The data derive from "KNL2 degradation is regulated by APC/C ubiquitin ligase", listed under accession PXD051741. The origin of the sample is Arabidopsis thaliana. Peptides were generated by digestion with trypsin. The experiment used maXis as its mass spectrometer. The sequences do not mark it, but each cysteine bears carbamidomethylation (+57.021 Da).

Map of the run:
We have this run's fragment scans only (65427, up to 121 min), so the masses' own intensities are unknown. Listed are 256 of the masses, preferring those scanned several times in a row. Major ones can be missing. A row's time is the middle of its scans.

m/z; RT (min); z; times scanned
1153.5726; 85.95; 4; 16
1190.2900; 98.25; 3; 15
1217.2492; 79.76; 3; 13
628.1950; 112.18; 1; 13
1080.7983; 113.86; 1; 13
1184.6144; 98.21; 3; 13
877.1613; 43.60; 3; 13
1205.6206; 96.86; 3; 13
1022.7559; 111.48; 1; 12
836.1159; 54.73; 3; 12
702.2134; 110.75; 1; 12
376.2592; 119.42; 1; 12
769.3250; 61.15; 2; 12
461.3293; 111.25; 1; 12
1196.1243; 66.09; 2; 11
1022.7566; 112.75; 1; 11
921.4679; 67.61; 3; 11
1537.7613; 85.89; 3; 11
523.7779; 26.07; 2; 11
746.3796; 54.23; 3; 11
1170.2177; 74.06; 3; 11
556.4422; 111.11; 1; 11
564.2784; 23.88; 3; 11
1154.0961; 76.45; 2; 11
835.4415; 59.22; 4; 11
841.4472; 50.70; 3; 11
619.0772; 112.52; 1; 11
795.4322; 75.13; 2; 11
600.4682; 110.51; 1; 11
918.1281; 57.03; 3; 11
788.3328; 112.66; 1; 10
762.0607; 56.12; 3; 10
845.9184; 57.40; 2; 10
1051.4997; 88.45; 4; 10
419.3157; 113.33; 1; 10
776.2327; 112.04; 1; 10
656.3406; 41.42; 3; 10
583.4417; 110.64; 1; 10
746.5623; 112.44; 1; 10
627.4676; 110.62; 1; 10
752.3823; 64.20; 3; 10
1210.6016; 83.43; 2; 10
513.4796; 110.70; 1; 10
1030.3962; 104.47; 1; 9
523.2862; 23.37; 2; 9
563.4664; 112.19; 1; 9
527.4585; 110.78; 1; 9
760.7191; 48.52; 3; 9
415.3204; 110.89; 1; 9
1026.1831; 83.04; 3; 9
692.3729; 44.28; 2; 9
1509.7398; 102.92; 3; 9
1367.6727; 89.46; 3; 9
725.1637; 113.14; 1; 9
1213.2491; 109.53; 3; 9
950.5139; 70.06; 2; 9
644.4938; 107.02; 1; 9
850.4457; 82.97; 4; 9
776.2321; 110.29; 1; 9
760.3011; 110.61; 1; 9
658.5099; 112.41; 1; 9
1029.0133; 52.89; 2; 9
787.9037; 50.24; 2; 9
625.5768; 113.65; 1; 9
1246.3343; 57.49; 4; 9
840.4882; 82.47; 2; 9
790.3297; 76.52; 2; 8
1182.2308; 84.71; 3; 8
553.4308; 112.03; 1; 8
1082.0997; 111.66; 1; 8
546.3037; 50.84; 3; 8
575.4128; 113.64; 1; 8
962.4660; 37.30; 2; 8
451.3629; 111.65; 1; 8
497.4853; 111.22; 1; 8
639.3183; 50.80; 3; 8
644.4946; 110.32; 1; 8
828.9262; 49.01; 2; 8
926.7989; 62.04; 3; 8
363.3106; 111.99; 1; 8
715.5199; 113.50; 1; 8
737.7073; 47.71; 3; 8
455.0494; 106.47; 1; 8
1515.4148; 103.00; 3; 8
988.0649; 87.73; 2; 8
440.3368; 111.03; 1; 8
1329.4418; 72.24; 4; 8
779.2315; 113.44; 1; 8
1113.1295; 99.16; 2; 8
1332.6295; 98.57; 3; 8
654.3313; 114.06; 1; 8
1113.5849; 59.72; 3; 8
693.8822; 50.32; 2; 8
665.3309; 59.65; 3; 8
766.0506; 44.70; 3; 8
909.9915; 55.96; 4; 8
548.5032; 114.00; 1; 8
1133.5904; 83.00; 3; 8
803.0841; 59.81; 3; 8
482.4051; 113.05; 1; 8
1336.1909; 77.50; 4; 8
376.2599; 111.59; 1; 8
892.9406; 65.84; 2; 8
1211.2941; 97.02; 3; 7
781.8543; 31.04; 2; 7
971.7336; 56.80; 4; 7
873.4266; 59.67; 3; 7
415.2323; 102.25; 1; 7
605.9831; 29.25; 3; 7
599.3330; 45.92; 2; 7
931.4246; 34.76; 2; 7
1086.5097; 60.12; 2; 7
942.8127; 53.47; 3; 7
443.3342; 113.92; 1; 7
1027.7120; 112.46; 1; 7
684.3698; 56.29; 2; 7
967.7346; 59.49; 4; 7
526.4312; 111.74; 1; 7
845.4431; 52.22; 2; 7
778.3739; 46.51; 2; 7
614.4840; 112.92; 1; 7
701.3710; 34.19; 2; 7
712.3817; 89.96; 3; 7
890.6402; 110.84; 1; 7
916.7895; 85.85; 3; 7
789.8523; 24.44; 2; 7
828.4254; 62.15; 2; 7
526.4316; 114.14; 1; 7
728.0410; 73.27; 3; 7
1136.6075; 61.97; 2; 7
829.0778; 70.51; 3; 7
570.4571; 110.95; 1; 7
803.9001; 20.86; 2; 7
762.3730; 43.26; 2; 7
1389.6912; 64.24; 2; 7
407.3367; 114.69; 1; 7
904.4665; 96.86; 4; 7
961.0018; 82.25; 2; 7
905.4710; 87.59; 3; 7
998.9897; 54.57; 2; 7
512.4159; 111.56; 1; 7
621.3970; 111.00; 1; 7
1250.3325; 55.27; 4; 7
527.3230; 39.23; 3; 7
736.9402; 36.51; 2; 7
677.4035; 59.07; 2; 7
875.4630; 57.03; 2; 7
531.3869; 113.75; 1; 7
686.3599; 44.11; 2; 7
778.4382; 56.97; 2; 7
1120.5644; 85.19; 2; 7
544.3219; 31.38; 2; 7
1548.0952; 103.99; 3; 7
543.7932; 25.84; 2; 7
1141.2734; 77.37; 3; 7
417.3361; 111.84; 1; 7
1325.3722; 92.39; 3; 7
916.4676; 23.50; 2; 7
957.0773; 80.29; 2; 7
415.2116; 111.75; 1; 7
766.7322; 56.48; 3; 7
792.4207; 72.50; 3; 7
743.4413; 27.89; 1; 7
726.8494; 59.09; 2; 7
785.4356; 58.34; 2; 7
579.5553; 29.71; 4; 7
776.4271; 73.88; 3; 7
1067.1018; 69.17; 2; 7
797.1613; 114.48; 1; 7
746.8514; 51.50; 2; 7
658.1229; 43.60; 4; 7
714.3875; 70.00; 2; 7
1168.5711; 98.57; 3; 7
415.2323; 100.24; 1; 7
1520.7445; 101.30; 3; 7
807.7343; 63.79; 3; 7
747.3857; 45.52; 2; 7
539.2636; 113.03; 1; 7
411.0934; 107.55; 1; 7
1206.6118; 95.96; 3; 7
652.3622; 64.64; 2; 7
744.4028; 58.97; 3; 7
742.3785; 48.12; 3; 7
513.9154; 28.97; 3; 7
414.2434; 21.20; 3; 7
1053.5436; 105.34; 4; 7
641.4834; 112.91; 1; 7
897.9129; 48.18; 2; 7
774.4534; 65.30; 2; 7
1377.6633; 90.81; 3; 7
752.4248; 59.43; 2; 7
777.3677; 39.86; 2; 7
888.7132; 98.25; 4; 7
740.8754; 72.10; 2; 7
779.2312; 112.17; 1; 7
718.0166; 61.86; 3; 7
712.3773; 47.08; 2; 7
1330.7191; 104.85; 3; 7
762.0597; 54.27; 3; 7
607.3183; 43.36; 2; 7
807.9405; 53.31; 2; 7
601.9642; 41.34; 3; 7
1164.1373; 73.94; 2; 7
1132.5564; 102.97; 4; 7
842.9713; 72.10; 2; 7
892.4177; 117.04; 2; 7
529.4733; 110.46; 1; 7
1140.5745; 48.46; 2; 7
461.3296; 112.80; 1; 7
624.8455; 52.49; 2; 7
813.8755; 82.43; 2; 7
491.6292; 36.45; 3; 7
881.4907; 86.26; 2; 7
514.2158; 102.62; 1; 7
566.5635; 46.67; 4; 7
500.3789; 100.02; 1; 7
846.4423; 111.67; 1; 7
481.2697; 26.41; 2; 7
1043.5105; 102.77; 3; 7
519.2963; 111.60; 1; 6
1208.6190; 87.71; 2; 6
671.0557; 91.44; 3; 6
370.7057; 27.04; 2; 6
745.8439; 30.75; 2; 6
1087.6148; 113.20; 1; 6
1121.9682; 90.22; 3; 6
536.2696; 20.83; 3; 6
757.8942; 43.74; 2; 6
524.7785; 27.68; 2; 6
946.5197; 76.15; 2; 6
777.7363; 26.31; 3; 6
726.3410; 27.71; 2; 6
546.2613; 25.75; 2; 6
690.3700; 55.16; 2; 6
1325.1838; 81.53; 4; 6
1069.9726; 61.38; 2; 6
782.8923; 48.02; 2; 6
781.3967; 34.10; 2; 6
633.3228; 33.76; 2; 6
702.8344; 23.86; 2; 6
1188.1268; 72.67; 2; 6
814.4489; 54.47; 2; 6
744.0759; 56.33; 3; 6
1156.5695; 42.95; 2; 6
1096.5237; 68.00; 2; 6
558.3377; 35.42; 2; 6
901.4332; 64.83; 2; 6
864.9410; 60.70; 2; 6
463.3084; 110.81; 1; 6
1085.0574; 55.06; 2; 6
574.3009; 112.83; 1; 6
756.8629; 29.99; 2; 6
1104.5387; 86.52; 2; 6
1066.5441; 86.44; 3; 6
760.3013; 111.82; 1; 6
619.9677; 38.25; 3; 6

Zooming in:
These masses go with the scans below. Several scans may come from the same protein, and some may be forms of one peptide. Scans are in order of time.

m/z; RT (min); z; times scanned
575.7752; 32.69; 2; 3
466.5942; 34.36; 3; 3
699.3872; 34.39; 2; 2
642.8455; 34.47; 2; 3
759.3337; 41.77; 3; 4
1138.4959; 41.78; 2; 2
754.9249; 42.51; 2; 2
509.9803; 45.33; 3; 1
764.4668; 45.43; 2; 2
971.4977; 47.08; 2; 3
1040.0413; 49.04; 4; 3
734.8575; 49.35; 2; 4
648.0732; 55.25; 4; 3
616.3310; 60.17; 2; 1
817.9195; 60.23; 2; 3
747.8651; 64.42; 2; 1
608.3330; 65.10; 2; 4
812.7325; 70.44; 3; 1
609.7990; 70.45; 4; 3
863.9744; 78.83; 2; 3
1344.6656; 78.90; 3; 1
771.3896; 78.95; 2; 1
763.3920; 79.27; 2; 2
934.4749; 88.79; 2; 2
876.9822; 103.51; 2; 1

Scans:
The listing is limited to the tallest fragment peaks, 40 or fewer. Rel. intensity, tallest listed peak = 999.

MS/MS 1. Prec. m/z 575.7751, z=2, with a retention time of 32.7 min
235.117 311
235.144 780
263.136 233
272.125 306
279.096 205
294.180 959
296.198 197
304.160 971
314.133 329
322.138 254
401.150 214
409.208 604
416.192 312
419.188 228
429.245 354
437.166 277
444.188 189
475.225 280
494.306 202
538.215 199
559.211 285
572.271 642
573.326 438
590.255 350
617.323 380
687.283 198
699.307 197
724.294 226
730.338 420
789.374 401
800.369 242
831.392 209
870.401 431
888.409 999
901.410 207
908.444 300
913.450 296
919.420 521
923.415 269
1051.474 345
Hits:
1) VYGTGTYDFK (0.99)
Source protein: EMB2765 (AXX17_At2g35650, A0A178VV92)
Identified fragments:
235.144  a2
263.136  b2
279.096  int. YD
294.180  y2
322.138  int. YGT
409.208  y3
416.192  y7^2
437.166  int. GTYD
572.271  y4
730.338  y6
831.392  y7
870.401  y8-18
888.409  y8
1051.474  y9

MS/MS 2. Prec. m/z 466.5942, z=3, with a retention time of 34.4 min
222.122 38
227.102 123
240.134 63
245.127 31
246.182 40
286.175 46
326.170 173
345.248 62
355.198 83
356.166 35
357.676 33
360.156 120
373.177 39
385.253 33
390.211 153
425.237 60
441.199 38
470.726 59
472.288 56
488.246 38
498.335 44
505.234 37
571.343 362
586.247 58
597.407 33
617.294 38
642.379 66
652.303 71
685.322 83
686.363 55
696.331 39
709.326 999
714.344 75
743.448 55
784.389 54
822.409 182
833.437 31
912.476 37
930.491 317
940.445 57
Hits:
1) LPEKPFDPEVVK (0.99)
Source protein: EMB2765 (AXX17_At2g35650, A0A178VV92)
Identified fragments:
246.182  y2
286.175  y5^2
326.170  int. PEV
345.248  y3
355.198  int. PEK
360.156  int. PFD
425.237  int. PEVV
441.199  int. DPEV
488.246  int. KPFD
571.343  y5
586.247  int. PFDPE
685.322  int. PFDPEV
686.363  y6
714.344  int. PEKPFD
833.437  y7
912.476  y8-18
930.491  y8

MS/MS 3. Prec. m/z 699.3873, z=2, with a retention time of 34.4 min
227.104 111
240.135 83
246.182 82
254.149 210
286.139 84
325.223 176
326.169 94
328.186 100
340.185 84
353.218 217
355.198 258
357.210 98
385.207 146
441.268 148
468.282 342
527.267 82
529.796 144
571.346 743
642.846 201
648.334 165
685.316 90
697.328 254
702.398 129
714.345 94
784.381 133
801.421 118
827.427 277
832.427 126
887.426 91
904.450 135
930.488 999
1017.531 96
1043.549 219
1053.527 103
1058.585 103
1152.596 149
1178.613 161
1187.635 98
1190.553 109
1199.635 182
Same neutral mass as scan 2, in a different charge state and at about the same time. Recurring here: scan 2's y2, y5 and y8.
Hits:
1) LPEKPFDPEVVK (0.99)
Source protein: EMB2765 (AXX17_At2g35650, A0A178VV92)
Identified fragments:
227.104  int. PE
246.182  y2
326.169  int. PEV
328.186  int. EVV
340.185  b3
355.198  int. PEK
468.282  b4
527.267  b9^2
529.796  y9^2
571.346  y5
642.846  y11^2
685.316  int. PFDPEV
714.345  int. PEKPFD
827.427  b7
930.488  y8
1053.527  b9
1058.585  y9
1152.596  b10
1187.635  y10

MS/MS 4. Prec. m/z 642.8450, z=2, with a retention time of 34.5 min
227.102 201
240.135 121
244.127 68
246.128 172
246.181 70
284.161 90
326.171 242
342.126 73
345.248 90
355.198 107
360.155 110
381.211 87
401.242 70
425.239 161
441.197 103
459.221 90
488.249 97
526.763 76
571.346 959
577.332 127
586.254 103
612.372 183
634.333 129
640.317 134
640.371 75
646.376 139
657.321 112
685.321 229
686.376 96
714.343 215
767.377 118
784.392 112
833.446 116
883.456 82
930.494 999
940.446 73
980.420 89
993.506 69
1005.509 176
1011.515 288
Against scan 3, the neutral mass is about 113.08 Da lighter. Recurring here: that scan's y2, y5 and y8. Moved by the same mass: scan 3's b3 to 227.102 (b2 here), b4 to 355.198 (b3 here), b7 to 714.343 (b6 here), b9 to 940.446 (b8 here).
Hits:
1) PEKPFDPEVVK (0.99)
Source protein: EMB2765 (AXX17_At2g35650, A0A178VV92)
Identified fragments:
227.102  b2
246.181  y2
326.171  int. PEV
345.248  y3
355.198  b3
360.155  int. PFD
425.239  int. PEVV
441.197  int. DPEV
488.249  int. KPFD
571.346  y5
586.254  int. PFDPE
634.333  precursor-17^2
685.321  int. PFDPEV
686.376  y6
714.343  b6
833.446  y7
930.494  y8
940.446  b8

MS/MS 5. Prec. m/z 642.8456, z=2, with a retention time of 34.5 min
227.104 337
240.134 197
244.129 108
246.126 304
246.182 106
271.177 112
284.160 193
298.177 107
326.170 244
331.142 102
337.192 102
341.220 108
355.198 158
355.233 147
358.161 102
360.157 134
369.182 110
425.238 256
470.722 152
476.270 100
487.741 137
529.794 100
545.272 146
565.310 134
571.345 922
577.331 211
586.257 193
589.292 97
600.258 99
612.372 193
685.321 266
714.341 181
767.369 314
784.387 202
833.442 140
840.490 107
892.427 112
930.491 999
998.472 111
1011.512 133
Same precursor as scan 4 and at about the same time. Recurring here: scan 4's b2, b3, b6, y2, y5, y7 and y8.
Hits:
1) PEKPFDPEVVK (0.99)
Source protein: EMB2765 (AXX17_At2g35650, A0A178VV92)
Identified fragments:
227.104  b2
246.182  y2
326.170  int. PEV
337.192  b3-18
355.198  b3
360.157  int. PFD
425.238  int. PEVV
470.722  b8^2
529.794  y9^2
571.345  y5
685.321  int. PFDPEV
714.341  b6
833.442  y7
930.491  y8

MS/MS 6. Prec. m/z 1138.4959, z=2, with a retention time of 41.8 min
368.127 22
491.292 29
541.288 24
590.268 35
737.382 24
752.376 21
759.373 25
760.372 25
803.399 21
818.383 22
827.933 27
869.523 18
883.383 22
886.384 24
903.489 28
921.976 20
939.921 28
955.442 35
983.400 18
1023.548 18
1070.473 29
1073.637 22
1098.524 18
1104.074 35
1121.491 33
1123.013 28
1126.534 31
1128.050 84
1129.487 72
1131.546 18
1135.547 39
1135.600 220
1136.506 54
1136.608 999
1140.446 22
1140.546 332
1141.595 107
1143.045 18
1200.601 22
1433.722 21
Hits:
1) DHDGTQLTDDEALQFHYDR (0.60)
Source protein: EMB2765 (AXX17_At2g35650, A0A178VV92), if the peptide is right
Identified fragments:
368.127  b3
590.268  y4
983.400  b9
1129.487  precursor-18^2

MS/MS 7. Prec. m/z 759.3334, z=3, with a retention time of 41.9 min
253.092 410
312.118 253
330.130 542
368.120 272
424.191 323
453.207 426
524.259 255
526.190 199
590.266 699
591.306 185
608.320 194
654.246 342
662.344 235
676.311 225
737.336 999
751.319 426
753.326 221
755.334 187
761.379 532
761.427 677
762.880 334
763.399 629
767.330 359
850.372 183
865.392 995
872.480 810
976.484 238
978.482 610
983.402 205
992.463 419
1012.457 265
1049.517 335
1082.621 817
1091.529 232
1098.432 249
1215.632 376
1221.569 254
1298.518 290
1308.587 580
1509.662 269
Hits:
1) DHDGTQLTDDEALQFHYDR (0.99)
Source protein: EMB2765 (AXX17_At2g35650, A0A178VV92)
Identified fragments:
253.092  b2
368.120  b3
424.191  y6-18^2
453.207  y3
526.190  b5
590.266  y4
654.246  b6
737.336  y5
753.326  precursor-18^3
755.334  y12^2
767.330  b7
850.372  b8-18
865.392  y6
978.482  y7
983.402  b9
1012.457  y17^2
1049.517  y8
1098.432  b10
1298.518  b12
1509.662  y12

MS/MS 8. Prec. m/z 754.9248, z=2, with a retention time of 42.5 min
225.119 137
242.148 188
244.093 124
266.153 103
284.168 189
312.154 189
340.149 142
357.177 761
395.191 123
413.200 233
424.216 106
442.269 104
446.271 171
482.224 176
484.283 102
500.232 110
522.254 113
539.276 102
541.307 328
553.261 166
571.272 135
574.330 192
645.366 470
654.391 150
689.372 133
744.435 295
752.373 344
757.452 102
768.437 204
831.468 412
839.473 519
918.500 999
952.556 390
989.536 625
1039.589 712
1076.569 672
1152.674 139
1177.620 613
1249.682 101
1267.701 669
Hits:
1) LQDLSLANIGSIHK (0.99)
Source protein: EMB2765 (AXX17_At2g35650, A0A178VV92)
Identified fragments:
242.148  b2
244.093  int. QD
340.149  b3-17
357.177  b3
484.283  y4
541.307  y5
654.391  y6
689.372  y13-18^2
768.437  y7
839.473  y8
952.556  y9
1039.589  y10
1152.674  y11
1249.682  y12-18
1267.701  y12
Likely interfering peptide: ESITSASSVAQALSR (2+, m/z 753.89): y4 446.271, y5 574.330, y6 645.366, y7 744.435, y8 831.468, y9 918.500, y10 989.536, y11 1076.569, y12 1177.620

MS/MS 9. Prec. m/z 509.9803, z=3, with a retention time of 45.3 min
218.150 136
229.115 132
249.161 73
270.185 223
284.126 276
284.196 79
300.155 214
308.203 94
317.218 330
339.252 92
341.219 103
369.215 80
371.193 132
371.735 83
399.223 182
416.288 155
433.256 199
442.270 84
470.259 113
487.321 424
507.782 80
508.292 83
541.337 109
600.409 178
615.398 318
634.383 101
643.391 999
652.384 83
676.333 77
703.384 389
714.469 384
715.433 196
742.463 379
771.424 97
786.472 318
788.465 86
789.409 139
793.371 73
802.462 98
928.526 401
Hits:
1) YLRPLVADIAVVAK (0.99)
Source protein: EMB2765 (AXX17_At2g35650, A0A178VV92)
Identified fragments:
218.150  y2
249.161  a2
284.196  int. LVA
300.155  int. ADI
317.218  y3
341.219  int. AVVA
371.193  int. ADIA
371.735  b6^2
399.223  int. LVAD
416.288  y4
433.256  b3
487.321  y5
600.409  y6
615.398  a5
643.391  b5
714.469  a6
715.433  y7
742.463  b6
786.472  y8
928.526  b8

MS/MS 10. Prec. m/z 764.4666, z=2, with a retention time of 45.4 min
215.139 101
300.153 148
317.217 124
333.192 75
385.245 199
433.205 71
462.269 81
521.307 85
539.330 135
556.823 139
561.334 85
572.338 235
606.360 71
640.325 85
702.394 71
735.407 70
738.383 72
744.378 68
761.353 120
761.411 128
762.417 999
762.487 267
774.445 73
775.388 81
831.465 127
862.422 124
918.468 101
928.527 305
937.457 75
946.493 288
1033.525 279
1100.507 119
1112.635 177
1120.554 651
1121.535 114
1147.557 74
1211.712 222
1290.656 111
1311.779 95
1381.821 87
Hits:
1) YLRPLVADIAVVAK (0.90)
Source protein: EMB2765 (AXX17_At2g35650, A0A178VV92)
Identified fragments:
300.153  int. ADI
317.217  y3
521.307  b9^2
539.330  y11-18^2
556.823  b10^2
606.360  b11^2
928.527  b8
1112.635  b10
1211.712  b11
1381.821  b13

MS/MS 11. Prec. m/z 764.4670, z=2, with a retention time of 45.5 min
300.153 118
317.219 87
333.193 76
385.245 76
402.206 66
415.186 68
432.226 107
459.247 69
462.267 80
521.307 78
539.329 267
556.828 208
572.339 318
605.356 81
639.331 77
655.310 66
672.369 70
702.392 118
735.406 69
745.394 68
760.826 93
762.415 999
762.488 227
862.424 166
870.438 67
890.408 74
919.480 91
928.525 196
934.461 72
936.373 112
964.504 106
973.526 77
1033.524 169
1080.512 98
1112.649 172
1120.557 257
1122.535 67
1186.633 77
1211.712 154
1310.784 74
Same precursor as scan 10 and at about the same time. Shared peaks include scan 10's b8, b9^2, b10, b10^2, b11 and y3.
Hits:
1) YLRPLVADIAVVAK (0.90)
Source protein: EMB2765 (AXX17_At2g35650, A0A178VV92)
Identified fragments:
300.153  int. ADI
317.219  y3
521.307  b9^2
556.828  b10^2
928.525  b8
1112.649  b10
1211.712  b11
1310.784  b12

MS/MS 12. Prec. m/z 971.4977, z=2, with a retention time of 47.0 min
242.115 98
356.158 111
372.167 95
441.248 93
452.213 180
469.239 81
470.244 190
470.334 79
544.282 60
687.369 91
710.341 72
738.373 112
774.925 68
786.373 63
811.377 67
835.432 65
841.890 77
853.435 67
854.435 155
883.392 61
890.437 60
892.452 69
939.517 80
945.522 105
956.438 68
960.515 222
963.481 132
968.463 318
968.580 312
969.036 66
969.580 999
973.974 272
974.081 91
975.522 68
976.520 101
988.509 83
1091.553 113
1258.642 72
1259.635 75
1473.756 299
Hits:
1) PGSNLPSSITLSEIQQDR (0.90)
Source protein: EMB2765 (AXX17_At2g35650, A0A178VV92)
Identified fragments:
242.115  b3
356.158  b4
441.248  a5
452.213  b5-17
469.239  b5
835.432  b9-18
853.435  b9
988.509  y8
1473.756  y13

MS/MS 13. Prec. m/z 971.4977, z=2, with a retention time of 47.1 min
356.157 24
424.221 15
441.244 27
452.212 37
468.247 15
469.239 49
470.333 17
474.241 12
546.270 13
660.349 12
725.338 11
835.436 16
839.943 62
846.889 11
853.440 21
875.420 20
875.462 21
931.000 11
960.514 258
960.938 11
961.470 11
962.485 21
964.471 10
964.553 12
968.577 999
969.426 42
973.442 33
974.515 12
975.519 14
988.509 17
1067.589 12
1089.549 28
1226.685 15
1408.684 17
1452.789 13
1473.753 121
The same precursor as scan 12 and at about the same time. The peaks in common include that scan's b4, b5, b9, y8 and y13.
Hits:
1) PGSNLPSSITLSEIQQDR (0.90)
Source protein: EMB2765 (AXX17_At2g35650, A0A178VV92)
Identified fragments:
356.157  b4
441.244  a5
452.212  b5-17
469.239  b5
546.270  y4
835.436  b9-18
853.440  b9
875.420  y7
962.485  precursor-18^2
988.509  y8
1067.589  b11
1089.549  y9
1473.753  y13

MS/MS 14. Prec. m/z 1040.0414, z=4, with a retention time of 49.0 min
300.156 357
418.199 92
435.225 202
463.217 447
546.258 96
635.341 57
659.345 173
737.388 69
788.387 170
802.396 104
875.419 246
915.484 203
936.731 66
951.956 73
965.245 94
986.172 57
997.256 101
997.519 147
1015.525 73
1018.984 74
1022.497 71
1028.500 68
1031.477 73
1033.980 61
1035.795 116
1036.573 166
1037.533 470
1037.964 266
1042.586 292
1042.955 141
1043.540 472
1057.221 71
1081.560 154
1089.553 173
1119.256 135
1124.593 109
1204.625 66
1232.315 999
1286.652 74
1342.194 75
Relative to scan 13, the neutral mass is about 2215.16 Da heavier. The peaks in common include that scan's y4, y7 and y9.
Hits:
1) VAEYPLELPSHPAEKPLESKPGSNLPSSITLSEIQQDR (0.90)
Source protein: EMB2765 (AXX17_At2g35650, A0A178VV92)
Identified fragments:
300.156  b3
418.199  y3
435.225  a4
463.217  b4
546.258  y4
659.345  y5
737.388  y13^2
788.387  y6
802.396  b7
875.419  y7
915.484  b8
965.245  y35^4
1035.795  precursor-17^4
1057.221  b30^3
1081.560  y30^3
1089.553  y9
1119.256  y31^3
1204.625  b34^3
1232.315  y34^3
1286.652  y35^3

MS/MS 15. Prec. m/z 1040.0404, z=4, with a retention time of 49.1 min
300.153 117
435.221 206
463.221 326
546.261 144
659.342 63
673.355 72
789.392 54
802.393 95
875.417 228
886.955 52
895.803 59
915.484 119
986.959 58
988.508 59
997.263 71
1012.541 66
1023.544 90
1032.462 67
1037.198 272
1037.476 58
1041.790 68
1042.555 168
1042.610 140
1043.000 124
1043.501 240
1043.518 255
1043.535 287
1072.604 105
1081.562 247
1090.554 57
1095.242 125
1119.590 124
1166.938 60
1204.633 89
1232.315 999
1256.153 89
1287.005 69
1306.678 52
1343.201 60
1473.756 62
Same precursor as scan 14 and at about the same time. The peaks in common include that scan's b7, b8, b34^3, y4, y5, y7, y30^3 and y34^3.
Hits:
1) VAEYPLELPSHPAEKPLESKPGSNLPSSITLSEIQQDR (0.90)
Source protein: EMB2765 (AXX17_At2g35650, A0A178VV92)
Identified fragments:
300.153  b3
435.221  a4
463.221  b4
546.261  y4
659.342  y5
673.355  b6
802.393  b7
875.417  y7
915.484  b8
988.508  y8
1012.541  b9
1023.544  b29^3
1081.562  y30^3
1166.938  b33^3
1204.633  b34^3
1232.315  y34^3
1473.756  y13

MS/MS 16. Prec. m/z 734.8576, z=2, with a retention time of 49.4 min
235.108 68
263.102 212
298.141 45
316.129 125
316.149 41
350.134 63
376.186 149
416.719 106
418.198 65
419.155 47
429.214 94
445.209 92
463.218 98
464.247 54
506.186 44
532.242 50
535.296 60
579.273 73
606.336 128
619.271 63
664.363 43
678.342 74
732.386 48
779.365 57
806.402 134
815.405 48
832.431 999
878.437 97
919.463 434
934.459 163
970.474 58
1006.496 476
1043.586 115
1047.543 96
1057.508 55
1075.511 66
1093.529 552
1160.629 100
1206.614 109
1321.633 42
Hits:
1) FDLSSSPEANFVR (0.99)
Source protein: EMB2765 (AXX17_At2g35650, A0A178VV92)
Identified fragments:
235.108  a2
263.102  b2
298.141  int. PEA
316.149  int. DLS
376.186  b3
416.719  y7^2
445.209  b4-18
463.218  b4
532.242  b5-18
535.296  y4
606.336  y5
619.271  b6-18
815.405  y7-17
832.431  y7
919.463  y8
1006.496  y9
1075.511  y10-18
1093.529  y10
1206.614  y11
1321.633  y12

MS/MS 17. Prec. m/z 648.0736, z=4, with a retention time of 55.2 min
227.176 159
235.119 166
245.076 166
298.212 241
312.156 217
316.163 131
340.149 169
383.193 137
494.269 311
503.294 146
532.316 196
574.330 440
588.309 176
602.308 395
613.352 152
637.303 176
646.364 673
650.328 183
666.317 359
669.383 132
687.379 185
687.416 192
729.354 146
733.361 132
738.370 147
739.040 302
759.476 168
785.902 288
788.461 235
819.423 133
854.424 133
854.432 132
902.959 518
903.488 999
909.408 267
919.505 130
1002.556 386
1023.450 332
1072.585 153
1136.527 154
Hits:
1) EDIQEAVPHLLAHINNEGDTAFR (0.99)
Source protein: EMB2765 (AXX17_At2g35650, A0A178VV92)
Identified fragments:
245.076  b2
298.212  int. LLA
340.149  b3-18
494.269  y4
602.308  y16^3
637.303  y11^2
650.328  b12-17^2
666.317  y6
669.383  int. PHLLAH
729.354  y13^2
785.902  y14^2
854.432  y15^2
902.959  y16^2
909.408  y8
1023.450  y9
1136.527  y10

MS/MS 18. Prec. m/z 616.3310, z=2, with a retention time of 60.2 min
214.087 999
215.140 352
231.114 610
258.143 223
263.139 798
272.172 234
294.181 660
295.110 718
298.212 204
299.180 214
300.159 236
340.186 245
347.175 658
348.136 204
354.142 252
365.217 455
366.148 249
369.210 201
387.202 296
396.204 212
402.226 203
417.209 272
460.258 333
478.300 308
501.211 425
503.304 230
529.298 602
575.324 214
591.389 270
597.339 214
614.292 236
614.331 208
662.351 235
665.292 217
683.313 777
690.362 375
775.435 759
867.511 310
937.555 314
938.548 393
Hits:
1) FM(ox)AFQLLAFK (0.99)
Source protein: EMB2765 (AXX17_At2g35650, A0A178VV92)
Identified fragments:
231.114  b2-64
294.181  y2
295.110  b2
298.212  int. LLA
348.136  b3-18
365.217  y3
366.148  b3
460.258  int. AFQL
478.300  y4
591.389  y5
690.362  b6-64
937.555  y8
Likely interfering peptide: HSEFISYPISLWIEK (3+, m/z 616.99): b3 354.142, b4 501.211, b5 614.292, y6 775.435

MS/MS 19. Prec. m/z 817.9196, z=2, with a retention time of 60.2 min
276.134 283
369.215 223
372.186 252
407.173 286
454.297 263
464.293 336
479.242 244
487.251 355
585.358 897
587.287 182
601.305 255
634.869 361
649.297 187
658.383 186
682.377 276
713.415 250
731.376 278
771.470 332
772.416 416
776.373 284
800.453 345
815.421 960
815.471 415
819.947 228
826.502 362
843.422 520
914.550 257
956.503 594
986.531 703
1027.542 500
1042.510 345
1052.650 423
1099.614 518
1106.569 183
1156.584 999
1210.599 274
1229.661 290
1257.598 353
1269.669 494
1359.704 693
Hits:
1) FQMELCLQPDLIK (0.99)
Source protein: EMB2765 (AXX17_At2g35650, A0A178VV92)
Identified fragments:
276.134  b2
407.173  b3
585.358  y5
649.297  b5
713.415  y6
826.502  y7
986.531  y8
1099.614  y9
1359.704  y11

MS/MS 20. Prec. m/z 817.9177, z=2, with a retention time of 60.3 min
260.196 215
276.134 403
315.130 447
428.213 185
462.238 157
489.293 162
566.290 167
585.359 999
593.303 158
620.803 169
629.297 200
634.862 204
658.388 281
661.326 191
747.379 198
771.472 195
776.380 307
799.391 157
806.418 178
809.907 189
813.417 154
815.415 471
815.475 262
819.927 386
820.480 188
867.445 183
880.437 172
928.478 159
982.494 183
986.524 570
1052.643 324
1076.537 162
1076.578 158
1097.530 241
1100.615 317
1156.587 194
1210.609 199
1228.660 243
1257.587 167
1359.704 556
Same precursor as scan 19 and at about the same time. Shared peaks include scan 19's b2, y5, y8 and y11.
Hits:
1) FQMELCLQPDLIK (0.90)
Source protein: EMB2765 (AXX17_At2g35650, A0A178VV92)
Identified fragments:
260.196  y2
276.134  b2
585.359  y5
986.524  y8
1228.660  y10
1359.704  y11

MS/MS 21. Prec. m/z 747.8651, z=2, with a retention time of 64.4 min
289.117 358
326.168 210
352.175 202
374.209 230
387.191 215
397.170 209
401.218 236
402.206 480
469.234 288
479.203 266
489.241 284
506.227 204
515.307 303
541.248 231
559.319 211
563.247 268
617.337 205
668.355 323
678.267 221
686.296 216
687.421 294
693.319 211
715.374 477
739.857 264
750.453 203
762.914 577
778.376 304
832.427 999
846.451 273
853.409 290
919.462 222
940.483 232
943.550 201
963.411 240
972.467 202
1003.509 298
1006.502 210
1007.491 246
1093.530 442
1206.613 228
Hits:
1) (+26)-FDLSSSPEANFVR (0.40)
Source protein: EMB2765 (AXX17_At2g35650, A0A178VV92), if the peptide is right
Identified fragments:
289.117  b2
374.209  a3
402.206  b3
489.241  b4
832.427  y7
919.462  y8
1006.502  y9
1093.530  y10
1206.613  y11

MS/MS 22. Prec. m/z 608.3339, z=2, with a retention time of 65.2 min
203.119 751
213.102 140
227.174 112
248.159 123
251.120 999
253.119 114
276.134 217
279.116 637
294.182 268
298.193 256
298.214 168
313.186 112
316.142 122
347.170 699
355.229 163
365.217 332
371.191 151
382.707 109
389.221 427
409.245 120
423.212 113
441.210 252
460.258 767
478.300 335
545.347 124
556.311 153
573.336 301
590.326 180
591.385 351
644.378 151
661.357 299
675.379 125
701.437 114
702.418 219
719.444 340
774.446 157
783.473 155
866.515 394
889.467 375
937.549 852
Against scan 18, this peptide measures about 15.99 Da lighter. Recurring here: that scan's y2, y3, y4, y5 and y8. Moved by the same mass: scan 18's b2 to 279.116.
Hits:
1) FMAFQLLAFK (0.99)
Source protein: EMB2765 (AXX17_At2g35650, A0A178VV92)
Identified fragments:
227.174  int. LL
251.120  a2
276.134  int. FQ
279.116  b2
294.182  y2
298.214  int. LLA
347.170  int. AFQ
365.217  y3
389.221  int. FQL
460.258  int. AFQL
478.300  y4
591.385  y5
702.418  y6-17
719.444  y6
866.515  y7
937.549  y8

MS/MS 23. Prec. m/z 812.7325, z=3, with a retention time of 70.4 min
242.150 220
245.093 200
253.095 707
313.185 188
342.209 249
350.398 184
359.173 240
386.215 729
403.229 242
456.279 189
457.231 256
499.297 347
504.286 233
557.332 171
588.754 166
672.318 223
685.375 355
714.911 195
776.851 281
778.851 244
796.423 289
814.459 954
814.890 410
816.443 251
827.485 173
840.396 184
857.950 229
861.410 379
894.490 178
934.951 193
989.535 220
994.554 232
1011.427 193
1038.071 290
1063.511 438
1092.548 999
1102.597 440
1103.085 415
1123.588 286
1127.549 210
Hits:
1) HDPWADSKDFLTEVVVSSFEK (0.60)
Source protein: EMB2765 (AXX17_At2g35650, A0A178VV92), if the peptide is right
Identified fragments:
253.095  b2
857.950  y15^2
894.490  y8
1092.548  y19^2

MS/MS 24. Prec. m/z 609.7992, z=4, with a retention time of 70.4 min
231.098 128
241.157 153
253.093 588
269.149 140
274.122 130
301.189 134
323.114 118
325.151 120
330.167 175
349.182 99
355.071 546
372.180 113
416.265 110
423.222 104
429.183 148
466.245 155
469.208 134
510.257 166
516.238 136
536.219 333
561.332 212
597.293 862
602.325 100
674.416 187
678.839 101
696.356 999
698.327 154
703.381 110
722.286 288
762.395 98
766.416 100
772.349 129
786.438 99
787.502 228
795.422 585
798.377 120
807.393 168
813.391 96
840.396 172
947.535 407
Hits:
1) HDPWADSKDFLTEVVVSSFEK (0.90)
Source protein: EMB2765 (AXX17_At2g35650, A0A178VV92)
Identified fragments:
231.098  int. TE
253.093  b2
330.167  int. TEV
423.222  y3
469.208  b8^2
510.257  y4
536.219  b4
597.293  y5
696.356  y6
698.327  b12-18^2
722.286  b6
795.422  y7

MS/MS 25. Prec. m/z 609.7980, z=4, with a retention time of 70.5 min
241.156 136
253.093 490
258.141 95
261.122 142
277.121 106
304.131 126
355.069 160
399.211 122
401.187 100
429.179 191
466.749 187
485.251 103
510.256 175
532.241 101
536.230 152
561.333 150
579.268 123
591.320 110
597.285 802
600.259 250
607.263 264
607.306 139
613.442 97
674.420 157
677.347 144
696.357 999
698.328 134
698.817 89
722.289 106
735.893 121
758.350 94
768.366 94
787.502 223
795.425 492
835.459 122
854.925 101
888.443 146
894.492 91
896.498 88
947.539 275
Same precursor as scan 24 and at about the same time. Shared peaks include that scan's b2, b4, b6, y4, y5, y6 and y7.
Hits:
1) HDPWADSKDFLTEVVVSSFEK (0.99)
Source protein: EMB2765 (AXX17_At2g35650, A0A178VV92)
Identified fragments:
253.093  b2
258.141  y2-18
304.131  b5^2
510.256  y4
536.230  b4
579.268  a5
597.285  y5
600.259  b10^2
607.263  b5
696.357  y6
698.817  b12-17^2
722.289  b6
795.425  y7
894.492  y8

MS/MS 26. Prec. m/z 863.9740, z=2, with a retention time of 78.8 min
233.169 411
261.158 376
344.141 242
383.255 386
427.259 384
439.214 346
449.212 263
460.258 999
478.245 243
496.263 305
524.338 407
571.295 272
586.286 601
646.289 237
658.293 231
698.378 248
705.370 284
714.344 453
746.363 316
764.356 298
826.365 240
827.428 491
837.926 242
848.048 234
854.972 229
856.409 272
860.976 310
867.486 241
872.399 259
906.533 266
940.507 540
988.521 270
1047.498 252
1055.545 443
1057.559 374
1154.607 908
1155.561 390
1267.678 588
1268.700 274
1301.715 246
Hits:
1) LFAQLVDLLQFYEK (0.99)
Source protein: EMB2765 (AXX17_At2g35650, A0A178VV92)
Identified fragments:
233.169  a2
261.158  b2
439.214  y3
460.258  b4
586.286  y4
698.378  y11^2
714.344  y5
827.428  y6
854.972  precursor-18^2
940.507  y7
1055.545  y8
1154.607  y9
1267.678  y10

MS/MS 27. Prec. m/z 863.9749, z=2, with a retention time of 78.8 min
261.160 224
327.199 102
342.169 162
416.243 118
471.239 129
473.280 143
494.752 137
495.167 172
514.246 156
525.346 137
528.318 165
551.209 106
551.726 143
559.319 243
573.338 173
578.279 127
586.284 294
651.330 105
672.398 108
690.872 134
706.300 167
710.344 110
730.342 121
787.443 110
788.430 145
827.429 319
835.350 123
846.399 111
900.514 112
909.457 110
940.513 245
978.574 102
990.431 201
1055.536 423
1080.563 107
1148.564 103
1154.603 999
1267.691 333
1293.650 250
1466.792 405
The same precursor as scan 26 and at about the same time. The peaks in common include scan 26's b2, y4, y6, y7, y8, y9 and y10.
Hits:
1) LFAQLVDLLQFYEK (0.99)
Source protein: EMB2765 (AXX17_At2g35650, A0A178VV92)
Identified fragments:
261.160  b2
573.338  b5
586.284  y4
672.398  b6
787.443  b7
827.429  y6
900.514  b8
940.513  y7
1055.536  y8
1154.603  y9
1267.691  y10
1466.792  y12

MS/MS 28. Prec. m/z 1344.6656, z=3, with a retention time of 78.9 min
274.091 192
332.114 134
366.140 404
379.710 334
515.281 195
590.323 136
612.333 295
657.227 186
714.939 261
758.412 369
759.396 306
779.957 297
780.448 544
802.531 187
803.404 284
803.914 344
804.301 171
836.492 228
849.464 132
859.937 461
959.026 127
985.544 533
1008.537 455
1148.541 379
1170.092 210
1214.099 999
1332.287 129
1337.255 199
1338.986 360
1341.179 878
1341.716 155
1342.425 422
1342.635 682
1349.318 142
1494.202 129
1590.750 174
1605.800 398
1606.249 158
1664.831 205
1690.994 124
Hits:
1) EAINALPLYPNEQIMWDESVIPSINYSGEGCLALPK (0.60)
Source protein: EMB2765 (AXX17_At2g35650, A0A178VV92), if the peptide is right
Identified fragments:
379.710  y7^2
612.333  b6
758.412  y7
803.404  y15^2
859.937  y16^2
985.544  b9
1338.986  precursor-17^3
1605.800  y15

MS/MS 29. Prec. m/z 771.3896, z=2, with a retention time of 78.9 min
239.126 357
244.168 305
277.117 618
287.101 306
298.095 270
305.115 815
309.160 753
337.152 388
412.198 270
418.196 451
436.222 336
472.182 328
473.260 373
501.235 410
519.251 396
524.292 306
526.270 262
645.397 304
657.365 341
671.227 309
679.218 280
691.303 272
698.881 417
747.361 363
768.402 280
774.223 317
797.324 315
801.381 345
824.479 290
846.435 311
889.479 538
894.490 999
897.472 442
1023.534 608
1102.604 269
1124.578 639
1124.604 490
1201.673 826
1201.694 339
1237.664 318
Hits:
1) (ac)-DFLTEVVVSSFEK (0.90)
Source protein: EMB2765 (AXX17_At2g35650, A0A178VV92)
Identified fragments:
277.117  a2
287.101  b2-18
305.115  b2
418.196  b3
501.235  b4-18
519.251  b4
747.361  b6
846.435  b7
894.490  y8
1023.534  y9
1124.578  y10
1237.664  y11

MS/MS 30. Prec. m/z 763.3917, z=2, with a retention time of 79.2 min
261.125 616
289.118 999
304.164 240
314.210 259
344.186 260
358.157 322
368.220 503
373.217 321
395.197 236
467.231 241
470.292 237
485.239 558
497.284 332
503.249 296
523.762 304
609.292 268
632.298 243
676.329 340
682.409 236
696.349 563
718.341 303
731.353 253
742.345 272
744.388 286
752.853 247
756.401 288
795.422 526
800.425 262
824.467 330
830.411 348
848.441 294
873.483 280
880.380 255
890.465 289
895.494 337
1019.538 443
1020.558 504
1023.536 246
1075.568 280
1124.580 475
Compared with scan 29, this peptide measures about 16.00 Da lighter. Recurring here: that scan's y9 and y10. Shifted by that mass: that scan's b2 to 289.118, b4 to 503.249, b6 to 731.353.
Hits:
1) (+26)-DFLTEVVVSSFEK (0.85)
Source protein: EMB2765 (AXX17_At2g35650, A0A178VV92)
Identified fragments:
261.125  a2
289.118  b2
485.239  b4-18
503.249  b4
632.298  b5
696.349  y6
731.353  b6
795.422  y7
1023.536  y9
1124.580  y10

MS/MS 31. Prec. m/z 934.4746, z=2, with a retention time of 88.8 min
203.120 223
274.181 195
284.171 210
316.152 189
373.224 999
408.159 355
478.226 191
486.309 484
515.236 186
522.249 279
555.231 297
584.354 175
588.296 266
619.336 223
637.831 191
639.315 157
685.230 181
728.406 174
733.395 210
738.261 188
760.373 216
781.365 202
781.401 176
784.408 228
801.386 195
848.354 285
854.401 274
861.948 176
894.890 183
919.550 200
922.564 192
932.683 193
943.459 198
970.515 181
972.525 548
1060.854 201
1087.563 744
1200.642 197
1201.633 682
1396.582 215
Hits:
1) FMEFLIDMLNQLPTR (0.99)
Source protein: EMB2765 (AXX17_At2g35650, A0A178VV92)
Identified fragments:
373.224  y3
408.159  b3
486.309  y4
555.231  b4
728.406  y6
781.401  b6
972.525  y8
1087.563  y9
1200.642  y10

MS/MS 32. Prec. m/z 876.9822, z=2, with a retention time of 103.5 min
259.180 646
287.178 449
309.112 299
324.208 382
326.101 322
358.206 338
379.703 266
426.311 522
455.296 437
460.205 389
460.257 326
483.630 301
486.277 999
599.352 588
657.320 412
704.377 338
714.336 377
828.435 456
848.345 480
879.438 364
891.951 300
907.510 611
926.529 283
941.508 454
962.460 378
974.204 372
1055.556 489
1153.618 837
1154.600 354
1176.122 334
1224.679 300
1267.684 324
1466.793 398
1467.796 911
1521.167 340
Compared with scan 27, this peptide measures about 26.01 Da heavier. Recurring here: scan 27's y8, y9, y10 and y12. Shifted by that mass: that scan's b2 to 287.178, b5 to 599.352, b8 to 926.529.
Hits:
1) (+26)-LFAQLVDLLQFYEK (0.90)
Source protein: EMB2765 (AXX17_At2g35650, A0A178VV92)
Identified fragments:
259.180  a2
287.178  b2
358.206  b3
486.277  b4
599.352  b5
714.336  y5
926.529  b8
1055.556  y8
1154.600  y9
1267.684  y10
1466.793  y12

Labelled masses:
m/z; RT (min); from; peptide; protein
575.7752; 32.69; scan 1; VYGTGTYDFK; EMB2765 (A0A178VV92)
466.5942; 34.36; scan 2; LPEKPFDPEVVK; EMB2765 (A0A178VV92)
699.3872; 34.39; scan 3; LPEKPFDPEVVK; EMB2765 (A0A178VV92)
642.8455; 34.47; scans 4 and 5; PEKPFDPEVVK; EMB2765 (A0A178VV92)
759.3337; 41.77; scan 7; DHDGTQLTDDEALQFHYDR; EMB2765 (A0A178VV92)
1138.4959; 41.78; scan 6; DHDGTQLTDDEALQFHYDR (uncertain); EMB2765 (A0A178VV92), if the peptide is right
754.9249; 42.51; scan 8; LQDLSLANIGSIHK; EMB2765 (A0A178VV92)
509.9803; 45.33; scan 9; YLRPLVADIAVVAK; EMB2765 (A0A178VV92)
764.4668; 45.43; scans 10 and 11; YLRPLVADIAVVAK; EMB2765 (A0A178VV92)
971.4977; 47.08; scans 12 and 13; PGSNLPSSITLSEIQQDR; EMB2765 (A0A178VV92)
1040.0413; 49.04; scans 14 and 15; VAEYPLELPSHPAEKPLESKPGSNLPSSITLSEIQQDR; EMB2765 (A0A178VV92)
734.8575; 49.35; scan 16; FDLSSSPEANFVR; EMB2765 (A0A178VV92)
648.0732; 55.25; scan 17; EDIQEAVPHLLAHINNEGDTAFR; EMB2765 (A0A178VV92)
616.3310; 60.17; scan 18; FM(ox)AFQLLAFK; EMB2765 (A0A178VV92)
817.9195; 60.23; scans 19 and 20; FQMELCLQPDLIK; EMB2765 (A0A178VV92)
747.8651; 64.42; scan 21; (+26)-FDLSSSPEANFVR (only a guess); EMB2765 (A0A178VV92), if the peptide is right
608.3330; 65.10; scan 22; FMAFQLLAFK; EMB2765 (A0A178VV92)
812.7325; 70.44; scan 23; HDPWADSKDFLTEVVVSSFEK (uncertain); EMB2765 (A0A178VV92), if the peptide is right
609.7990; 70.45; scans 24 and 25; HDPWADSKDFLTEVVVSSFEK; EMB2765 (A0A178VV92)
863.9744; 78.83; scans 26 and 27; LFAQLVDLLQFYEK; EMB2765 (A0A178VV92)
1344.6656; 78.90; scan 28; EAINALPLYPNEQIMWDESVIPSINYSGEGCLALPK (uncertain); EMB2765 (A0A178VV92), if the peptide is right
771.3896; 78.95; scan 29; (ac)-DFLTEVVVSSFEK; EMB2765 (A0A178VV92)
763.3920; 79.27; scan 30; (+26)-DFLTEVVVSSFEK; EMB2765 (A0A178VV92)
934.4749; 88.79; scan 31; FMEFLIDMLNQLPTR; EMB2765 (A0A178VV92)
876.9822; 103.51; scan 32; (+26)-LFAQLVDLLQFYEK; EMB2765 (A0A178VV92)

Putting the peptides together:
- Scans 1, 2, 3, 4, 5, 7, 8, 9, 10, 11, 12, 13, 14, 15, 16, 17, 18, 19, 20, 22, 24, 25, 26, 27, 29, 30, 31 and 32: 16 peptides of EMB2765 (AXX17_At2g35650, A0A178VV92). These scans cover residues 4-13, 17-54, 70-81, 218-230, 250-262, 301-315, 317-330, 344-357, 362-390, 395-408, 438-458 and 528-550 of its 1509 residues. Scans 6, 21, 23 and 28 may belong here too.